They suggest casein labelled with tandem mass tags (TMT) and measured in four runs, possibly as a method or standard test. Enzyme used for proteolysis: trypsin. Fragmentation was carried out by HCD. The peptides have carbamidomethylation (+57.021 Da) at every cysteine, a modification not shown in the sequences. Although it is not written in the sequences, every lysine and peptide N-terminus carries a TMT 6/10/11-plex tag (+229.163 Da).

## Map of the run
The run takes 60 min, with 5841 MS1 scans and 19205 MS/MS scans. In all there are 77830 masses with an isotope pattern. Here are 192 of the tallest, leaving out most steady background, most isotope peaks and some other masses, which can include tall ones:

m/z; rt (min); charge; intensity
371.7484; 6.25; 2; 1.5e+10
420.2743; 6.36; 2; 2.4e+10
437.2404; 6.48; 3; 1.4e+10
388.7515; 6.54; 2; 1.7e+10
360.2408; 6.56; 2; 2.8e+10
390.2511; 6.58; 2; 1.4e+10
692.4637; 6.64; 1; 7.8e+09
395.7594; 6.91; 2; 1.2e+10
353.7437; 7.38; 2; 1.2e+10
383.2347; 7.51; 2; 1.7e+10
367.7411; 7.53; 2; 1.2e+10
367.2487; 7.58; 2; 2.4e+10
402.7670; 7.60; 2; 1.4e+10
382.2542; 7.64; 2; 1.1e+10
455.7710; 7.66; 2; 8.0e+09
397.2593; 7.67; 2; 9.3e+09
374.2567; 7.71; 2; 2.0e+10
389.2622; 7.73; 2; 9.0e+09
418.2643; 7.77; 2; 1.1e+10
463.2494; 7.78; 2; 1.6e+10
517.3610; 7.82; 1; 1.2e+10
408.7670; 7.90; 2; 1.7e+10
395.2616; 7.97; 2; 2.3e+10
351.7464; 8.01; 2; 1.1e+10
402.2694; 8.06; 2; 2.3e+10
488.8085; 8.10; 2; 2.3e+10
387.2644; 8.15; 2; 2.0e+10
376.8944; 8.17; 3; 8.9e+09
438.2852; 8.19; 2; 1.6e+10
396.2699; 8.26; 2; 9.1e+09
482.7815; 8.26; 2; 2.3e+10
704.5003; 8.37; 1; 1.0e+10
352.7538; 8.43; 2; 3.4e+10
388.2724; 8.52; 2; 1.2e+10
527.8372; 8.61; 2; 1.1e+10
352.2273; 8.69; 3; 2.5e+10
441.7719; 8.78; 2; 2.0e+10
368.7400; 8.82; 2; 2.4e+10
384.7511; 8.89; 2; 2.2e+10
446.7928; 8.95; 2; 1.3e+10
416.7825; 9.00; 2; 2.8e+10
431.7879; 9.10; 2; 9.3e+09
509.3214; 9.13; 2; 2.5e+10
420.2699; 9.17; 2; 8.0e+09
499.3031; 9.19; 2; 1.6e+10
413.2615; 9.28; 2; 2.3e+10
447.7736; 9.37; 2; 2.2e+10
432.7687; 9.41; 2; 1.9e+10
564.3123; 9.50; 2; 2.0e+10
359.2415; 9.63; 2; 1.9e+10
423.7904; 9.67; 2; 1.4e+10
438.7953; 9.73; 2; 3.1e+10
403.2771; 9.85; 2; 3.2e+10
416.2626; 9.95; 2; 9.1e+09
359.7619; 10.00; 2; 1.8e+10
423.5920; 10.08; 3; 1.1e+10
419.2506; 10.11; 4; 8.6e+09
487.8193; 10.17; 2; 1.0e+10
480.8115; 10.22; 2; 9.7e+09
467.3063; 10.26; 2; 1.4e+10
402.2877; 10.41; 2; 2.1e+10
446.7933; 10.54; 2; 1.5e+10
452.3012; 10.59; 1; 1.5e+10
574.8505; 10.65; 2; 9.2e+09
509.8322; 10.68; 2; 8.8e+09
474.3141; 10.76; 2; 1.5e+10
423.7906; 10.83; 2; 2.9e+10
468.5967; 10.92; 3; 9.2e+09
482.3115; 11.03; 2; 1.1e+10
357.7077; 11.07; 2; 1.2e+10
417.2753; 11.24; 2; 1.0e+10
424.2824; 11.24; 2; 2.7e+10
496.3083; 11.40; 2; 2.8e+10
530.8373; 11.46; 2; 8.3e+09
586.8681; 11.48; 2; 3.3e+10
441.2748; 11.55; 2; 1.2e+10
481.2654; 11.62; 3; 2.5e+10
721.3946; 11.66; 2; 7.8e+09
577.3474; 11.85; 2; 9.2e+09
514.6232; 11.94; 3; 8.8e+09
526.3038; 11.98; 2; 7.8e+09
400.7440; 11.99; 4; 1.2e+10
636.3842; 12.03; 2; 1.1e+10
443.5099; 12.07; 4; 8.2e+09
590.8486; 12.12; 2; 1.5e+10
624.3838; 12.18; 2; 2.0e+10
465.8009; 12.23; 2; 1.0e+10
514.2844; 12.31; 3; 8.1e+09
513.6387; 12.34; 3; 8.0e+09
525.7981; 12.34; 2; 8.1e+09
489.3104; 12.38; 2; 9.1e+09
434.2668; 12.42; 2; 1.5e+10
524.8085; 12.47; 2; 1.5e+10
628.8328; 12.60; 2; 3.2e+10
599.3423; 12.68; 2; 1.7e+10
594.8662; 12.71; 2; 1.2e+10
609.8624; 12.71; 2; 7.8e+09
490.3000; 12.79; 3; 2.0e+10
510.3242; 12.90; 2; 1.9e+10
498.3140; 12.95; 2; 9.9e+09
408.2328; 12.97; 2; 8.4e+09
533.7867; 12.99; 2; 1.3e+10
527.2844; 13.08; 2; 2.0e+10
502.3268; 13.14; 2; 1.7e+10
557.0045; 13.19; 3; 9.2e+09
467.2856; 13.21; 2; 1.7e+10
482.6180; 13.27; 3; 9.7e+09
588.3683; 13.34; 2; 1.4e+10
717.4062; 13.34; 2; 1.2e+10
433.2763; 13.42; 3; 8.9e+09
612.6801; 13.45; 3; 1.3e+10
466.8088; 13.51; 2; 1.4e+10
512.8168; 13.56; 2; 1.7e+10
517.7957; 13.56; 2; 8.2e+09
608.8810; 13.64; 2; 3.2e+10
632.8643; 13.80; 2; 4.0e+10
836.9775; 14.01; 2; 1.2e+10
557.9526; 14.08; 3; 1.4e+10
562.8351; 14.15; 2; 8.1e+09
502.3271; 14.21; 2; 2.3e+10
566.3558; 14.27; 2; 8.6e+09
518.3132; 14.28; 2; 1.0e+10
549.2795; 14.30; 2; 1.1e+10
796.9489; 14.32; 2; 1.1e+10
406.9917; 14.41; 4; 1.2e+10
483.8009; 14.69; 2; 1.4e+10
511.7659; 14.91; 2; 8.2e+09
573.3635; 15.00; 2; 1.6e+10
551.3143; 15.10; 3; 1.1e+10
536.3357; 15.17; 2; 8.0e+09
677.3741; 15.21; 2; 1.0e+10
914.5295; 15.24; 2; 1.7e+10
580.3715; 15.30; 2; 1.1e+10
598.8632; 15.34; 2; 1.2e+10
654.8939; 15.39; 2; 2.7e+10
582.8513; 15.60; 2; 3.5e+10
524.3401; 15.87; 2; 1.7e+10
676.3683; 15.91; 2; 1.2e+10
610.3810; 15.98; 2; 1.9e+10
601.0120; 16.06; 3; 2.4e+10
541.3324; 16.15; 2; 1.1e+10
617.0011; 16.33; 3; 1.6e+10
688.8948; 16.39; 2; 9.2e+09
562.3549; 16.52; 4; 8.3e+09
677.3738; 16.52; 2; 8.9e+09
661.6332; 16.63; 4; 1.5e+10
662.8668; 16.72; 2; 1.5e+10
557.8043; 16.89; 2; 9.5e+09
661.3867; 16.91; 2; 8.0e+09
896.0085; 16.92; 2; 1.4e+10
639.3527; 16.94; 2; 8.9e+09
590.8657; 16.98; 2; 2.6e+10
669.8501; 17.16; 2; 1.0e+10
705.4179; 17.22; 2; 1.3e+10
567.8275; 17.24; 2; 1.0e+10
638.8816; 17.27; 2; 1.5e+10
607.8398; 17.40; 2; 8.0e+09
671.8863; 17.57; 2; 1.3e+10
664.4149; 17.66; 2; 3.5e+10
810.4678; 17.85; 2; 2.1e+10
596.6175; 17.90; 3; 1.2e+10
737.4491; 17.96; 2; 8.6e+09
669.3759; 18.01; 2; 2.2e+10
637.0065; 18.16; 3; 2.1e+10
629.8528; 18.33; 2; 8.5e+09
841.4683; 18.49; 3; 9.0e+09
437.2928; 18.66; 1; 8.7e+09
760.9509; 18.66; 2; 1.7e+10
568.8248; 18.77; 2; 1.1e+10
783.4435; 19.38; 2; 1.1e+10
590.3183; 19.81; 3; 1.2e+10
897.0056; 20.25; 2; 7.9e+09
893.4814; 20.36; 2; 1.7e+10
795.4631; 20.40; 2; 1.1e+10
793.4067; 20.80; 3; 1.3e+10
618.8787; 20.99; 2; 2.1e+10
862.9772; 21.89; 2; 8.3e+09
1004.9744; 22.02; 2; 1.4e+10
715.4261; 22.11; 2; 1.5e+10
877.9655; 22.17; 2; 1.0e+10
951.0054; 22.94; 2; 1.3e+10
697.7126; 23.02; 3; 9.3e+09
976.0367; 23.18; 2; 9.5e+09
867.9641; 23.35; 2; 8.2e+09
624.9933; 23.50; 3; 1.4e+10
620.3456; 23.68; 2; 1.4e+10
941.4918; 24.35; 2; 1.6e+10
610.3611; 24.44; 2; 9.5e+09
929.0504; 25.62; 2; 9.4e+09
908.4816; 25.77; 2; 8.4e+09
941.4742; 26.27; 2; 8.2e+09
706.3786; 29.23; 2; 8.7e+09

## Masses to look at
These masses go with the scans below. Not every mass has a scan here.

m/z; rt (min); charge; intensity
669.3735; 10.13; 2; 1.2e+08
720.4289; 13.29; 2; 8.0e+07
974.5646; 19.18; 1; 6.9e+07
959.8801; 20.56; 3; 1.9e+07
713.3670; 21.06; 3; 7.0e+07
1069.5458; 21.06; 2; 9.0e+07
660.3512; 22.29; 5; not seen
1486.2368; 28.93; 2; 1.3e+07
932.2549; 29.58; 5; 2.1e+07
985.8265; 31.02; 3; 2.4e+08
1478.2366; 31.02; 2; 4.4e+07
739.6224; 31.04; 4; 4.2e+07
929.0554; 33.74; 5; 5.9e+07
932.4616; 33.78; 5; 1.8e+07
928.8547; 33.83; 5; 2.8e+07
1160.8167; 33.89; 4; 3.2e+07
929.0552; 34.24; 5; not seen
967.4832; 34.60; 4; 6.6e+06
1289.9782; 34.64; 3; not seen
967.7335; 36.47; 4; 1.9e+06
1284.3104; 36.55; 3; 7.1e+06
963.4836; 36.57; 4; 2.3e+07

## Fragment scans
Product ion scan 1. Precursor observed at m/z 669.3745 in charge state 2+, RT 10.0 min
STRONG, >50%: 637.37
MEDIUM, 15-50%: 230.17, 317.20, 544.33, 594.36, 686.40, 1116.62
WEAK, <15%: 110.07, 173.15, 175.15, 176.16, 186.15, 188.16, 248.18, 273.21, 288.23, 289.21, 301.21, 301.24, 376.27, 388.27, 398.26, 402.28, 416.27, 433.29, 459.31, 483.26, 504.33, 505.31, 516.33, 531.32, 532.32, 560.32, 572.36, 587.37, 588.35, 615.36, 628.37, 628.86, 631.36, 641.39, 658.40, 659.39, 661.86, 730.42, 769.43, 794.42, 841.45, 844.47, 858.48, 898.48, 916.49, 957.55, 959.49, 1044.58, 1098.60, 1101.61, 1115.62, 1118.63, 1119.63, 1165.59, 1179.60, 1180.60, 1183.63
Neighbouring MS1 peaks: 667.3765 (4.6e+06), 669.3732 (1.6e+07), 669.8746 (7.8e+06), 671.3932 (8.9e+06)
Putative peptide: SVQAAM[+15.9949]EK - very high
Ions assigned: y1 376.27, y2 505.31, y5 794.42, b1 317.20, b2 416.27, b3 544.33, b4 615.36, b5 686.40, y3-CH4SO 588.35, y4-CH4SO 659.39, y5-CH4SO 730.42, y6-CH4SO 858.48, y7-CH4SO 957.55, b2-H2O 398.26, b6-CH4SO 769.43, b7-CH4SO 898.48, a1 289.21, a2 388.27, a3 516.33, a4 587.37, a5 658.40, parent-CH4SO^2 637.37, tag ion 230.17

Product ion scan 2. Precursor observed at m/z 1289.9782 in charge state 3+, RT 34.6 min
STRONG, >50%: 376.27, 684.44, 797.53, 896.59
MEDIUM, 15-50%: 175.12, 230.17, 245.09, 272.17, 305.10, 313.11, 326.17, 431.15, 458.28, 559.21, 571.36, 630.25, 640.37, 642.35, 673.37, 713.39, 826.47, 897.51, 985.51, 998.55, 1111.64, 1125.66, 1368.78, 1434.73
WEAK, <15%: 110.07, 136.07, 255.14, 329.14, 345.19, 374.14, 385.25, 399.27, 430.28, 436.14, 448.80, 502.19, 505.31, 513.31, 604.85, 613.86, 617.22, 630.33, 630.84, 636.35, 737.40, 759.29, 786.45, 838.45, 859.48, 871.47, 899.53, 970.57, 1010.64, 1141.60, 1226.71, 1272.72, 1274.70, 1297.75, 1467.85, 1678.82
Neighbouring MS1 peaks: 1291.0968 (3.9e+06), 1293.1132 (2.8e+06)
Putative peptide: DLILLVNDTAAVAYDPM[+15.9949]ENECYLTALAEQIPR selected as M+1 - moderate / DLILLVNDTAAVAYDP[+15.9949]MENECYLTALAEQIPR selected as M+1 - very low
Positional isomers that this scan does not fully resolve.
Ions assigned, taking the likeliest candidate: y1 175.12, y2 272.17, y3 385.25, y4 513.31, y5 642.35, y6 713.39, y7 826.47, y8 897.51, y9 998.55, y10 1111.64, y11 1274.70, y12 1434.73, b1 345.19, b2 458.28, b3 571.36, b4 684.44, b5 797.53, b6 896.59, b7 1010.64, b8 1125.66, b9 1226.71, b10 1297.75, b11 1368.78, b12 1467.85, y2-NH3 255.14, a2 430.28, PM[+15.9949] internal 245.09, VND internal 329.14, PM[+15.9949]E internal 374.14, PM[+15.9949]ENE internal 617.22, Imm-Y 136.07, tag ion 230.17

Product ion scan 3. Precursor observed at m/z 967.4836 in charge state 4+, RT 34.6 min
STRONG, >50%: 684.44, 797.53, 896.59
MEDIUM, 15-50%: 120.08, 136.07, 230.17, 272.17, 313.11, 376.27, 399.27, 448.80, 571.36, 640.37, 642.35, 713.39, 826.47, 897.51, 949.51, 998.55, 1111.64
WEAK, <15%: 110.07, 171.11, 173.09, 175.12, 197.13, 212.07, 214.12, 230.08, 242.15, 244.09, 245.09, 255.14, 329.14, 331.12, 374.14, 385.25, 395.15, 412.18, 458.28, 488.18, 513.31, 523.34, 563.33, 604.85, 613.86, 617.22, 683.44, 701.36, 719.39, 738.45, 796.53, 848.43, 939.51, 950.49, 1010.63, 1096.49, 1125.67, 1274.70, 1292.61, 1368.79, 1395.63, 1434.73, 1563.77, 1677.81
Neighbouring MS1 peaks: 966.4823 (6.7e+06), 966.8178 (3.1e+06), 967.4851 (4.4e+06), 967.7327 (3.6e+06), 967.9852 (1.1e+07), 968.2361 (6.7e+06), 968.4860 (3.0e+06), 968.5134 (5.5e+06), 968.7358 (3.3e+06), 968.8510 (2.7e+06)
Putative peptide: DLILLVNDTAAVAYDPM[+15.9949]ENECYLTALAEQIPR - very high
Ions assigned: y1 175.12, y2 272.17, y3 385.25, y4 513.31, y5 642.35, y6 713.39, y7 826.47, y8 897.51, y9 998.55, y10 1111.64, y11 1274.70, y12 1434.73, y13 1563.77, y14 1677.81, b2 458.28, b3 571.36, b4 684.44, b5 797.53, b6 896.59, b7 1010.63, b8 1125.67, b11 1368.79, y2-NH3 255.14, AV internal 171.11, TA internal 173.09, VN internal 214.12, ND internal 230.08, QI internal 242.15, EN internal 244.09, PM[+15.9949] internal 245.09, NDT-H2O internal 313.11, VND internal 329.14, NDT internal 331.12, PM[+15.9949]E internal 374.14, PM[+15.9949]EN internal 488.18, PM[+15.9949]ENE internal 617.22, Imm-Y 136.07, tag ion 230.17

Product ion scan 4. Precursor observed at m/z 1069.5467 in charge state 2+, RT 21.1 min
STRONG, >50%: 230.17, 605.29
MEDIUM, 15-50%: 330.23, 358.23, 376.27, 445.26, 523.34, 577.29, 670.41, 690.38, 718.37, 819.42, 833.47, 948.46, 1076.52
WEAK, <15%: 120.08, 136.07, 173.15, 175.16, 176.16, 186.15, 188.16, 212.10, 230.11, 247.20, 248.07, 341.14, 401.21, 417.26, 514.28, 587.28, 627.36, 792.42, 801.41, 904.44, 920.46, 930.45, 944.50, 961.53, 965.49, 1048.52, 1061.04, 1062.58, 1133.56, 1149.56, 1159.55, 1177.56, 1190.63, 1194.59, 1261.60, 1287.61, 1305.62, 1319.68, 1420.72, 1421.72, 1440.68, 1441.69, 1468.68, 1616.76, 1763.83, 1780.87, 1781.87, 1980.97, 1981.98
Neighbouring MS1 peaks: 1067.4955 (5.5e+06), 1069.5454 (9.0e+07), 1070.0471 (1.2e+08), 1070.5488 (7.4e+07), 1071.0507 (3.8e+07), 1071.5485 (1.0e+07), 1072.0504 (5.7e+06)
Putative peptide: QSCITEQTQYFFK - very high
Ions assigned: y1 376.27, y2 523.34, y3 670.41, y4 833.47, y5 961.53, y6 1062.58, y7 1190.63, y8 1319.68, y9 1420.72, y12 1780.87, b1 358.23, b2 445.26, b3 605.29, b4 718.37, b5 819.42, b6 948.46, b7 1076.52, b8 1177.56, b9 1305.62, b10 1468.68, y5-NH3 944.50, y12-NH3 1763.83, b3-H2O 587.28, b5-H2O 801.41, b6-H2O 930.45, b8-H2O 1159.55, b9-H2O 1287.61, a1 330.23, a2 417.26, a3 577.29, a4 690.38, a6 920.46, a7 1048.52, a8 1149.56, a10 1440.68, parent-NH3^2 1061.04, QT-H2O internal 212.10, QT internal 230.11, SC internal 248.07, Imm-F 120.08, Imm-Y 136.07, tag ion 230.17, y9 13C 1421.72, a10 13C 1441.69, y12 13C 1781.87

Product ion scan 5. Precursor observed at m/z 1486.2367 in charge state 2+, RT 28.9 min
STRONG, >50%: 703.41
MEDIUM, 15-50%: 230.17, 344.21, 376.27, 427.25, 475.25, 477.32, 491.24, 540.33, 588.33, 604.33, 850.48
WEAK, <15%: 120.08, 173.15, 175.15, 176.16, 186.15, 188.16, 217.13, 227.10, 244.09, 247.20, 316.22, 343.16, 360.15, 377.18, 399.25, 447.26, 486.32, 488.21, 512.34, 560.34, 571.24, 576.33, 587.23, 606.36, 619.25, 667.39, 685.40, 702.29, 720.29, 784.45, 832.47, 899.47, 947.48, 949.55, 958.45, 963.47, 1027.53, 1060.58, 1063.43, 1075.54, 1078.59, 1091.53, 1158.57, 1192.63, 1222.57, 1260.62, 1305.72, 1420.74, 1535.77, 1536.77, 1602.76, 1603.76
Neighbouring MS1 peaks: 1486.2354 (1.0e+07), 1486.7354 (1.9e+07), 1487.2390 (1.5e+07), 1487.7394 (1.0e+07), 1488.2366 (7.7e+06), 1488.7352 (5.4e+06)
Putative peptide: NMIPFDQM[+15.9949]TIDDLNEVFPETK - moderate / NM[+15.9949]IPFDQMTIDDLNEVFPETK - very low
Positional isomers that this scan does not fully resolve.
Ions assigned, taking the likeliest candidate: y1 376.27, y2 477.32, y3 606.36, y4 703.41, y5 850.48, y6 949.55, y7 1078.59, y8 1192.63, y9 1305.72, y10 1420.74, y11 1535.77, b1 344.21, b2 475.25, b3 588.33, b6 947.48, b7 1075.54, b8 1222.57, y4-H2O 685.40, y7-H2O 1060.58, b8-CH4SO 1158.57, b12-CH4SO 1602.76, a1 316.22, a2 447.26, a3 560.34, PE internal 227.10, DQ internal 244.09, DLN internal 343.16, PFD internal 360.15, PFDQ internal 488.21, Imm-F 120.08, tag ion 230.17, y11 13C 1536.77, b12-CH4SO 13C 1603.76

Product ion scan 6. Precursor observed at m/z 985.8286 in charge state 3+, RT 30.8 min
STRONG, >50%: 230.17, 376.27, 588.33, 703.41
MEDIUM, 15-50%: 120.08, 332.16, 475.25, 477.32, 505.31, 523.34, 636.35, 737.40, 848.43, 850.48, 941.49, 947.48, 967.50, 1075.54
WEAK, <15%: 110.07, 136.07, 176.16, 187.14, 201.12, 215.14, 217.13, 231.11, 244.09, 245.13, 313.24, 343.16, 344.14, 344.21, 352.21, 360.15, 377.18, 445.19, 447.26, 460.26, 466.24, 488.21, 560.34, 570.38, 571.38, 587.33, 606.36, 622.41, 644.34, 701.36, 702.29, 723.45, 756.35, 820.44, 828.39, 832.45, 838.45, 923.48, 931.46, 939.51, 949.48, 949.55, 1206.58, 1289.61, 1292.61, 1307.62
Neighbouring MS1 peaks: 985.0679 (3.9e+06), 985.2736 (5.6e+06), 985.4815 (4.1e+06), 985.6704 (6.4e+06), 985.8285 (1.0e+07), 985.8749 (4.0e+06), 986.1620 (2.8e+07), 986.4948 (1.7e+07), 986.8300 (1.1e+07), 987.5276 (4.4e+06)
Putative peptide: NMIPFDQMTIDDLNEVFPETK - very high
Ions assigned: y1 376.27, y2 477.32, y3 606.36, y4 703.41, y4^2 352.21, y5 850.48, y6 949.55, b1 344.21, b2 475.25, b3 588.33, b5 832.45, b6 947.48, b7 1075.54, b8 1206.58, b9 1307.62, b9-H2O 1289.61, a2 447.26, a3 560.34, TI-CO internal 187.14, TI internal 215.14, PF-CO internal 217.13, DQ internal 244.09, PF internal 245.13, DLN internal 343.16, IDD internal 344.14, PFD internal 360.15, TIDD internal 445.19, PFDQ internal 488.21, Imm-F 120.08, tag ion 230.17

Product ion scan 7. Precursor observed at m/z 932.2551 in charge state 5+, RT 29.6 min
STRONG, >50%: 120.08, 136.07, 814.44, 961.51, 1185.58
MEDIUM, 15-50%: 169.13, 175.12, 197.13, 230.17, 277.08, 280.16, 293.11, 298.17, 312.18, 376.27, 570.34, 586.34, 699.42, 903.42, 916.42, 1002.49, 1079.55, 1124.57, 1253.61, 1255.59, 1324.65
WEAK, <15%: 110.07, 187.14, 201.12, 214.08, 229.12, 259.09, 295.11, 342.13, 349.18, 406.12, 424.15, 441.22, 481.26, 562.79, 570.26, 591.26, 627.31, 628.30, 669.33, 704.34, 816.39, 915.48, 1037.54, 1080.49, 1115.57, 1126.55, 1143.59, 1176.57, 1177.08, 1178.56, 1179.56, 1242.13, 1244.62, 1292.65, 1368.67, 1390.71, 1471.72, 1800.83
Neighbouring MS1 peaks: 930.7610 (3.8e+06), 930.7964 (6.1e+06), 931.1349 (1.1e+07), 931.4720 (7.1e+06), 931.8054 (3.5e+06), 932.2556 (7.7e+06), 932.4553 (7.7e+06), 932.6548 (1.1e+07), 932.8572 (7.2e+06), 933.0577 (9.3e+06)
Putative peptide: LNEIDFYEAFM[+15.9949]EEPVTIPDKPNSEEEIVSFVEEHR selected as M+1 - high
Ions assigned: y1 175.12, y2 312.18, y3 441.22, y4 570.26, y5 669.33, y6 816.39, y7 903.42, y8 1002.49, y9 1115.57, y10 1244.62, y15 1800.83, y16^2 1079.55, y18^2 1185.58, y19^2 1242.13, y20^2 1292.65, y22^2 1390.71, b3 586.34, b4 699.42, b5 814.44, b6 961.51, b7 1124.57, b8 1253.61, b9 1324.65, b10 1471.72, y18-H2O^2 1176.57, y18-NH3^2 1177.08, PV-CO internal 169.13, PV internal 197.13, VT internal 201.12, ID internal 229.12, EE internal 259.09, M[+15.9949]E internal 277.08, PVT-H2O internal 280.16, YE internal 293.11, FM[+15.9949] internal 295.11, PVT internal 298.17, M[+15.9949]EE internal 406.12, FM[+15.9949]E internal 424.15, PDK internal 570.34, Imm-H 110.07, Imm-F 120.08, Imm-Y 136.07, tag ion 230.17

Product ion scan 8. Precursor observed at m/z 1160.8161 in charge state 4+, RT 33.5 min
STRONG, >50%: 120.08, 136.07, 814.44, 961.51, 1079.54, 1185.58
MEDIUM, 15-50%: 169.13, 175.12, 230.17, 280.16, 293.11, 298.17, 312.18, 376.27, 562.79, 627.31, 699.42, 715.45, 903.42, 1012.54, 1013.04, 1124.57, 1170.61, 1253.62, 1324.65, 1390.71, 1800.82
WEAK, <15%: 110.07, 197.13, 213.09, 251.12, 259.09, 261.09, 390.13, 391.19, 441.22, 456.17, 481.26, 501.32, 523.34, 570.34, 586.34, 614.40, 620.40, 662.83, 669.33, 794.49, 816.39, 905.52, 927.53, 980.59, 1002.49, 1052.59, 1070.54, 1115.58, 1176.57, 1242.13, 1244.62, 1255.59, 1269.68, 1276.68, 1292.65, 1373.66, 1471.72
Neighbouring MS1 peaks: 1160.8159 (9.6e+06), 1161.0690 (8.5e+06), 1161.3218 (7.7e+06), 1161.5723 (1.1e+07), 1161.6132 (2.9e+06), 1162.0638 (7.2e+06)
Putative peptide: LNEIDFYEAFMEEPVTIPDKPNSEEEIVSFVEEHR - very high
Ions assigned: y1 175.12, y2 312.18, y3 441.22, y5 669.33, y6 816.39, y7 903.42, y8 1002.49, y9 1115.58, y10 1244.62, y11 1373.66, y15 1800.82, y16^2 1079.54, y18^2 1185.58, y19^2 1242.13, y20^2 1292.65, y22^2 1390.71, b3 586.34, b4 699.42, b5 814.44, b6 961.51, b7 1124.57, b8 1253.62, b9 1324.65, b10 1471.72, y16-H2O^2 1070.54, y18-H2O^2 1176.57, PV-CO internal 169.13, PV internal 197.13, PD internal 213.09, EE internal 259.09, ME internal 261.09, PVT-H2O internal 280.16, YE internal 293.11, PVT internal 298.17, MEE internal 390.13, PDK internal 570.34, Imm-H 110.07, Imm-F 120.08, Imm-Y 136.07, tag ion 230.17

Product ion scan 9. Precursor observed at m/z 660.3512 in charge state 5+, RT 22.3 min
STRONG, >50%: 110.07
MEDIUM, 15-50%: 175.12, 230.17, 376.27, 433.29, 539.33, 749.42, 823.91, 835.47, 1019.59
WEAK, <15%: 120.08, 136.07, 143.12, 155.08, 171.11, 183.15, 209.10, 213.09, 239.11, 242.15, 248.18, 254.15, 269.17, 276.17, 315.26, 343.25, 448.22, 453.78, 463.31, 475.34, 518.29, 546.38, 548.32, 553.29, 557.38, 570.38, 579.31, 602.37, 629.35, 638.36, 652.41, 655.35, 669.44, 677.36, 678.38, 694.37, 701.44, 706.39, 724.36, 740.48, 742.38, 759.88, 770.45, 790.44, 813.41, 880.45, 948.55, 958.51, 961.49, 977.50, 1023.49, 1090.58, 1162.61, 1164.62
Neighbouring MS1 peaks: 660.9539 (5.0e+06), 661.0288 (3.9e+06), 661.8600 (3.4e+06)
Putative peptide: VAHALCSHVDQAQLLHALEDAHLPGPLR - high
Ions assigned: y1 175.12, y5 539.33, y6 652.41, b3^2 269.17, b8^2 553.29, b11^2 724.36, b12^2 759.88, b13^2 823.91, b14^2 880.45, b17^3 694.37, b20^3 813.41, Imm-H 110.07, tag ion 230.17

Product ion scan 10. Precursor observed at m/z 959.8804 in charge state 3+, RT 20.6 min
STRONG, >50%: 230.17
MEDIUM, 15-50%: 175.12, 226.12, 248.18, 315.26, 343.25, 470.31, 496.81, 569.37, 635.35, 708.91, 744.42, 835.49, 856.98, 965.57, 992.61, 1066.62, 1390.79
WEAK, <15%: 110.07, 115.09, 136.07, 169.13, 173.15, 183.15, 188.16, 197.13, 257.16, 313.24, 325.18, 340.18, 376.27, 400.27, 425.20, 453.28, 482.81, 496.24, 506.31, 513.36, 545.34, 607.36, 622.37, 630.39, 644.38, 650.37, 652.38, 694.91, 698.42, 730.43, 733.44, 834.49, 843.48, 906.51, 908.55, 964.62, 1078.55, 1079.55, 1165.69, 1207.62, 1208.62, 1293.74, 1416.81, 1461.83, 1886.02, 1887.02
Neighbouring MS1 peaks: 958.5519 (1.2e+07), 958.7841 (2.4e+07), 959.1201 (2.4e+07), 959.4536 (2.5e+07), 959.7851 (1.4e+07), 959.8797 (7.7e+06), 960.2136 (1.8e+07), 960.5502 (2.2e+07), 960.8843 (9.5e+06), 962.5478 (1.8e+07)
Putative peptide: IYEKPPTEAPQVTGPIEVPVVR - very high
Ions assigned: y1 175.12, y4 470.31, y5 569.37, y6 698.42, y8 908.55, y9 965.57, y10 1066.62, y11 1165.69, y12 1293.74, y13 1390.79, y14 1461.83, y18 1886.02, b1 343.25, b2 506.31, b3 635.35, b4 992.61, b4^2 496.81, b5^2 545.34, b7^2 644.38, b8 1416.81, b8^2 708.91, b9^2 744.42, b11^2 856.98, b12^2 906.51, y2-NH3 257.16, y4-NH3 453.28, a1 315.26, a3 607.36, a4 964.62, VP-CO internal 169.13, VP internal 197.13, PQ internal 226.12, PQV internal 325.18, PIE internal 340.18, PPTE internal 425.20, PPTEA internal 496.24, YEK internal 650.37, Imm-Y 136.07, tag ion 230.17, y18 13C 1887.02

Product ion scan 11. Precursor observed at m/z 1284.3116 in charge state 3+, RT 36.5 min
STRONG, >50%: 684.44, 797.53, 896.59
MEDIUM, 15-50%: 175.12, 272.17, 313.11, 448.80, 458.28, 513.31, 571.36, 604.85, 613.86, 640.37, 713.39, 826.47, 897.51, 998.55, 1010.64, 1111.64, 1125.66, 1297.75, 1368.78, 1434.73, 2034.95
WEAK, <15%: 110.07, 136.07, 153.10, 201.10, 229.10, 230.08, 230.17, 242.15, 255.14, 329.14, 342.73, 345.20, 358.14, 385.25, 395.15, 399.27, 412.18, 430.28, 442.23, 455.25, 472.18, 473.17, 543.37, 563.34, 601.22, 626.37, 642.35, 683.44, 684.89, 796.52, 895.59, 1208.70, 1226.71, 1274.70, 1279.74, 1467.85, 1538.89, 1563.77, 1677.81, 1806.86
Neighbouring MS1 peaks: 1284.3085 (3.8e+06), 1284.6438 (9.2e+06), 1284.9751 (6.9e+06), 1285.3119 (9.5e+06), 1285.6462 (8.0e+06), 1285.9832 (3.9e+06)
Compared with scan 3, this peptide measures about 15.99 Da lighter. Recurring here: that scan's y7, y8, y9, y10, y11, y12, y13 and y14.
Putative peptide: DLILLVNDTAAVAYDPMENECYLTALAEQIPR - very high
Ions assigned: y1 175.12, y2 272.17, y3 385.25, y4 513.31, y5 642.35, y6 713.39, y7 826.47, y8 897.51, y9 998.55, y10 1111.64, y11 1274.70, y12 1434.73, y13 1563.77, y14 1677.81, y15 1806.86, y17 2034.95, b1 345.20, b2 458.28, b3 571.36, b4 684.44, b5 797.53, b6 896.59, b7 1010.64, b8 1125.66, b9 1226.71, b10 1297.75, b11 1368.78, b12 1467.85, b13 1538.89, y2-NH3 255.14, b9-H2O 1208.70, b10-H2O 1279.74, a2 430.28, a3 543.37, PM-CO internal 201.10, PM internal 229.10, ND internal 230.08, QI internal 242.15, VND internal 329.14, PME internal 358.14, LVND internal 442.23, PMEN internal 472.18, DPME internal 473.17, PMENE internal 601.22, Imm-Y 136.07, tag ion 230.17

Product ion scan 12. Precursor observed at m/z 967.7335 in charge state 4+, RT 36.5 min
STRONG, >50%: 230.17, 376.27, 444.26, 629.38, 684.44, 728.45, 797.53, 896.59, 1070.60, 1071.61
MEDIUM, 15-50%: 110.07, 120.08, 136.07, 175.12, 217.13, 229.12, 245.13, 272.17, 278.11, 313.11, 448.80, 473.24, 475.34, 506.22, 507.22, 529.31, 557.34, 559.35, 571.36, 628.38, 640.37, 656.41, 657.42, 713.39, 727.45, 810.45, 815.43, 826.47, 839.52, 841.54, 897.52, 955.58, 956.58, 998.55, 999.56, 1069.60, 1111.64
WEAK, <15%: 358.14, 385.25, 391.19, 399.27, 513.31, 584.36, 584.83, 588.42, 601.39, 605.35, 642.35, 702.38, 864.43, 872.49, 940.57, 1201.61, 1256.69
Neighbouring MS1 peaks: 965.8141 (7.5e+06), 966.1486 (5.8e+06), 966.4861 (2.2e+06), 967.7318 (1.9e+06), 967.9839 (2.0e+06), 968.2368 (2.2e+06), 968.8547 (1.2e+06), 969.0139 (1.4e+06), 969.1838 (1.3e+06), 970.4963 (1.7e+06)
Putative peptide: DLILLVNDTAAVAYDPM[+15.9949]ENECYLTALAEQIPR selected as M+1 - moderate / DLILLVNDTAAVAYDP[+15.9949]MENECYLTALAEQIPR selected as M+1 - very low
Positional isomers that this scan does not fully resolve.
Ions assigned, taking the likeliest candidate: y1 175.12, y2 272.17, y3 385.25, y4 513.31, y5 642.35, y6 713.39, y7 826.47, y8 897.52, y9 998.55, y10 1111.64, b3 571.36, b4 684.44, b5 797.53, b6 896.59, y11-H2O 1256.69, Imm-Y 136.07, tag ion 230.17, y9 13C 999.56

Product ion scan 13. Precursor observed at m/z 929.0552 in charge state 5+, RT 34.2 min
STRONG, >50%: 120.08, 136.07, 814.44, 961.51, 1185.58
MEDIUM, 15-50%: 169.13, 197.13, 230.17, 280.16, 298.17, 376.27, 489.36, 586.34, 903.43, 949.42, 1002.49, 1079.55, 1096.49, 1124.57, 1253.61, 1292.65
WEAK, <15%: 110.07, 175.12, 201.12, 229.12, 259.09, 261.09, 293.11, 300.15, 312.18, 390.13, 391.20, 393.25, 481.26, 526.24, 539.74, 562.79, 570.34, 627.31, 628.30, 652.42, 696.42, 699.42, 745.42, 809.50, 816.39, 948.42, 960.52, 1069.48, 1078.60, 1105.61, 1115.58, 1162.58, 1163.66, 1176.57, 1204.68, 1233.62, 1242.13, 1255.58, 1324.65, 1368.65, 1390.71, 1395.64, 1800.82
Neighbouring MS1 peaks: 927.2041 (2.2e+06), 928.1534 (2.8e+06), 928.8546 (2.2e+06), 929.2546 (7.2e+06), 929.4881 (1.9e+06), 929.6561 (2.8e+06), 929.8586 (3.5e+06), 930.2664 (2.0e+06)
Putative peptide: LNEIDFYEAFMEEPVTIPDKPNSEEEIVSFVEEHR selected as M+1 - very high
Ions assigned: y1 175.12, y2 312.18, y6 816.39, y7 903.43, y8 1002.49, y9 1115.58, y15 1800.82, y16^2 1079.55, y18^2 1185.58, y19^2 1242.13, y20^2 1292.65, y22^2 1390.71, b3 586.34, b4 699.42, b5 814.44, b6 961.51, b7 1124.57, b8 1253.61, b9 1324.65, y18-H2O^2 1176.57, y19-NH3^2 1233.62, PV-CO internal 169.13, PV internal 197.13, VT internal 201.12, ID internal 229.12, EE internal 259.09, ME internal 261.09, PVT-H2O internal 280.16, YE internal 293.11, PVT internal 298.17, MEE internal 390.13, PDK internal 570.34, Imm-H 110.07, Imm-F 120.08, Imm-Y 136.07, tag ion 230.17

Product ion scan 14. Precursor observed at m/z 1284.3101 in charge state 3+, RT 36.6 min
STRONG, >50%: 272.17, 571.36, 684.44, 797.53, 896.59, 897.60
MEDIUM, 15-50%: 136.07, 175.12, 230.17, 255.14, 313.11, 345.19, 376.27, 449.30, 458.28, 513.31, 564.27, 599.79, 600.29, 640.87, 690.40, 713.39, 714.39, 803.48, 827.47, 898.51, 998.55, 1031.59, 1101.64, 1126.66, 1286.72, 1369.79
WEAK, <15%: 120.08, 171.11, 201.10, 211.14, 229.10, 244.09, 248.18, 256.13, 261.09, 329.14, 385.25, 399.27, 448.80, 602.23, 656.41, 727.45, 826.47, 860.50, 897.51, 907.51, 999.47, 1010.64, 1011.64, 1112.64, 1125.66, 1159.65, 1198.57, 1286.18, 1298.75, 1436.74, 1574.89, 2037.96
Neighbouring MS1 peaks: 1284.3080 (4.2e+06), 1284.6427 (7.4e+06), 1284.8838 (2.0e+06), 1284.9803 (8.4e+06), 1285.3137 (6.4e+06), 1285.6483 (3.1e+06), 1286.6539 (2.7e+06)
The same precursor as scan 11 and at about the same time. Recurring here: that scan's y1, y2, y3, y4, y6, y7, y8 and y9.
Putative peptide: DLILLVNDTAAVAYDPMENECYLTALAEQIPR - very high
Ions assigned: y1 175.12, y2 272.17, y3 385.25, y4 513.31, y6 713.39, y7 826.47, y8 897.51, y9 998.55, b1 345.19, b2 458.28, b3 571.36, b4 684.44, b5 797.53, b6 896.59, b7 1010.64, b8 1125.66, y2-NH3 255.14, AV internal 171.11, PM-CO internal 201.10, IP internal 211.14, PM internal 229.10, EN internal 244.09, ME internal 261.09, VND internal 329.14, Imm-Y 136.07, tag ion 230.17, b6 13C 897.60, y8 13C 898.51

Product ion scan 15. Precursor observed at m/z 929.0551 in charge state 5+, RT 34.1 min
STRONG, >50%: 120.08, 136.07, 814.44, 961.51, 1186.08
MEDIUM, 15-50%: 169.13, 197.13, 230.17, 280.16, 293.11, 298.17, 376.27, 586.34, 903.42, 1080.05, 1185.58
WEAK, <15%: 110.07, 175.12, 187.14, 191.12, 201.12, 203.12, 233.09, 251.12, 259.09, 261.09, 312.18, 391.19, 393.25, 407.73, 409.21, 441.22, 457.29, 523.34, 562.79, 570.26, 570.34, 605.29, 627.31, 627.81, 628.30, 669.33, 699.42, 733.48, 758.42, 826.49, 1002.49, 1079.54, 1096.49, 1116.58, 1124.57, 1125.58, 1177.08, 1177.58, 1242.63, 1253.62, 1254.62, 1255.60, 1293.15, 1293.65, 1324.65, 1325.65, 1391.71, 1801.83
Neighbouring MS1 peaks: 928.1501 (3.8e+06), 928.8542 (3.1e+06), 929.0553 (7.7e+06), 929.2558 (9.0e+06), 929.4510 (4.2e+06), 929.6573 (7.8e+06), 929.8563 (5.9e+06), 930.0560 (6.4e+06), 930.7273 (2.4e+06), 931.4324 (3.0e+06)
Putative peptide: LNEIDFYEAFMEEPVTIPDKPNSEEEIVSFVEEHR selected as M+1 - moderate / LNEIDFYEAFMEEPVTIPDKPN[+0.9840]SEEEIVSFVEEHR - very low
Either deamidation, or the instrument picked a heavier isotope.
Ions assigned, taking the likeliest candidate: y1 175.12, y2 312.18, y3 441.22, y4 570.26, y5 669.33, y7 903.42, y8 1002.49, y16^2 1079.54, y18^2 1185.58, b2 457.29, b3 586.34, b4 699.42, b5 814.44, b6 961.51, b7 1124.57, b8 1253.62, b9 1324.65, y18-NH3^2 1177.08, PV-CO internal 169.13, PV internal 197.13, VT internal 201.12, ME-CO internal 233.09, EE internal 259.09, ME internal 261.09, PVT-H2O internal 280.16, YE internal 293.11, PVT internal 298.17, PDK internal 570.34, Imm-H 110.07, Imm-F 120.08, Imm-Y 136.07, tag ion 230.17, y16^2 13C 1080.05, b7 13C 1125.58, y18-NH3^2 13C 1177.58, y18^2 13C 1186.08, b8 13C 1254.62, b9 13C 1325.65

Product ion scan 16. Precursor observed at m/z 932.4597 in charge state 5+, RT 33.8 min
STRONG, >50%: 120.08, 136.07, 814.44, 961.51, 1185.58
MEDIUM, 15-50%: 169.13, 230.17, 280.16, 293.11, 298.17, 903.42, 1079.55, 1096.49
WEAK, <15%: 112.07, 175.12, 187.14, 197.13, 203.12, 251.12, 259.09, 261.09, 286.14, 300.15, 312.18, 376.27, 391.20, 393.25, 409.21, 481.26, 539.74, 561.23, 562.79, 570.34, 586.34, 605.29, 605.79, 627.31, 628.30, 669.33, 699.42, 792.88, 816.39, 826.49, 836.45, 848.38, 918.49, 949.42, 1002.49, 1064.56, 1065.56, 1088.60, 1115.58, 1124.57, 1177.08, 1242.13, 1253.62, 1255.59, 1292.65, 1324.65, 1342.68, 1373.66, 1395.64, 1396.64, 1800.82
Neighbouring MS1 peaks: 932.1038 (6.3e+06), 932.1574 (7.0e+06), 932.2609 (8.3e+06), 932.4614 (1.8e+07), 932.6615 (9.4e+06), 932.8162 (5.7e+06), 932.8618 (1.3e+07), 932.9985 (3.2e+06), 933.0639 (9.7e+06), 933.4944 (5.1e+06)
Putative peptide: LNEIDFYEAFM[+15.9949]EEPVTIPDKPNSEEEIVSFVEEHR selected as M+2 - moderate / LNEIDFYEAFMEEP[+15.9949]VTIPDKPNSEEEIVSFVEEHR selected as M+2 - very low
Positional isomers that this scan does not fully resolve.
Ions assigned, taking the likeliest candidate: y1 175.12, y2 312.18, y5 669.33, y6 816.39, y7 903.42, y8 1002.49, y9 1115.58, y11 1373.66, y15 1800.82, y16^2 1079.55, y18^2 1185.58, y19^2 1242.13, y20^2 1292.65, b3 586.34, b4 699.42, b5 814.44, b6 961.51, b7 1124.57, b8 1253.62, b9 1324.65, y18-NH3^2 1177.08, PV-CO internal 169.13, PV internal 197.13, EE internal 259.09, PVT-H2O internal 280.16, YE internal 293.11, PVT internal 298.17, PDK internal 570.34, Imm-F 120.08, Imm-Y 136.07, tag ion 230.17

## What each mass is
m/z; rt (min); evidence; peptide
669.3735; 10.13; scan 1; SVQAAM[+15.9949]EK
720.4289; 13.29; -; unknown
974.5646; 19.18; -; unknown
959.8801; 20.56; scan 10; IYEKPPTEAPQVTGPIEVPVVR
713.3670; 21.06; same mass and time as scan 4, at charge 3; QSCITEQTQYFFK
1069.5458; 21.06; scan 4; QSCITEQTQYFFK
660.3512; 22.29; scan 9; VAHALCSHVDQAQLLHALEDAHLPGPLR
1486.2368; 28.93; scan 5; NMIPFDQM[+15.9949]TIDDLNEVFPETK (site uncertain)
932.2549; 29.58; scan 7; LNEIDFYEAFM[+15.9949]EEPVTIPDKPNSEEEIVSFVEEHR selected as M+1
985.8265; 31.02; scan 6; NMIPFDQMTIDDLNEVFPETK
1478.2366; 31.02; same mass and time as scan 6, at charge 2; NMIPFDQMTIDDLNEVFPETK
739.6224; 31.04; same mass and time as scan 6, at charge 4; NMIPFDQMTIDDLNEVFPETK
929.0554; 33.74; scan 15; LNEIDFYEAFMEEPVTIPDKPNSEEEIVSFVEEHR selected as M+1 (uncertain)
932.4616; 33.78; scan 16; LNEIDFYEAFM[+15.9949]EEPVTIPDKPNSEEEIVSFVEEHR selected as M+2 (site uncertain)
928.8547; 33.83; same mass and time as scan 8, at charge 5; LNEIDFYEAFMEEPVTIPDKPNSEEEIVSFVEEHR
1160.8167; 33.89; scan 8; LNEIDFYEAFMEEPVTIPDKPNSEEEIVSFVEEHR
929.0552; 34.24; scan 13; LNEIDFYEAFMEEPVTIPDKPNSEEEIVSFVEEHR selected as M+1
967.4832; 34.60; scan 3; DLILLVNDTAAVAYDPM[+15.9949]ENECYLTALAEQIPR
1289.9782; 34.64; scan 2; DLILLVNDTAAVAYDPM[+15.9949]ENECYLTALAEQIPR selected as M+1 (site uncertain)
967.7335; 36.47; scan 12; DLILLVNDTAAVAYDPM[+15.9949]ENECYLTALAEQIPR selected as M+1 (site uncertain)
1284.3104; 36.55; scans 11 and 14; DLILLVNDTAAVAYDPMENECYLTALAEQIPR
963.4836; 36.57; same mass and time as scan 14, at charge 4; DLILLVNDTAAVAYDPMENECYLTALAEQIPR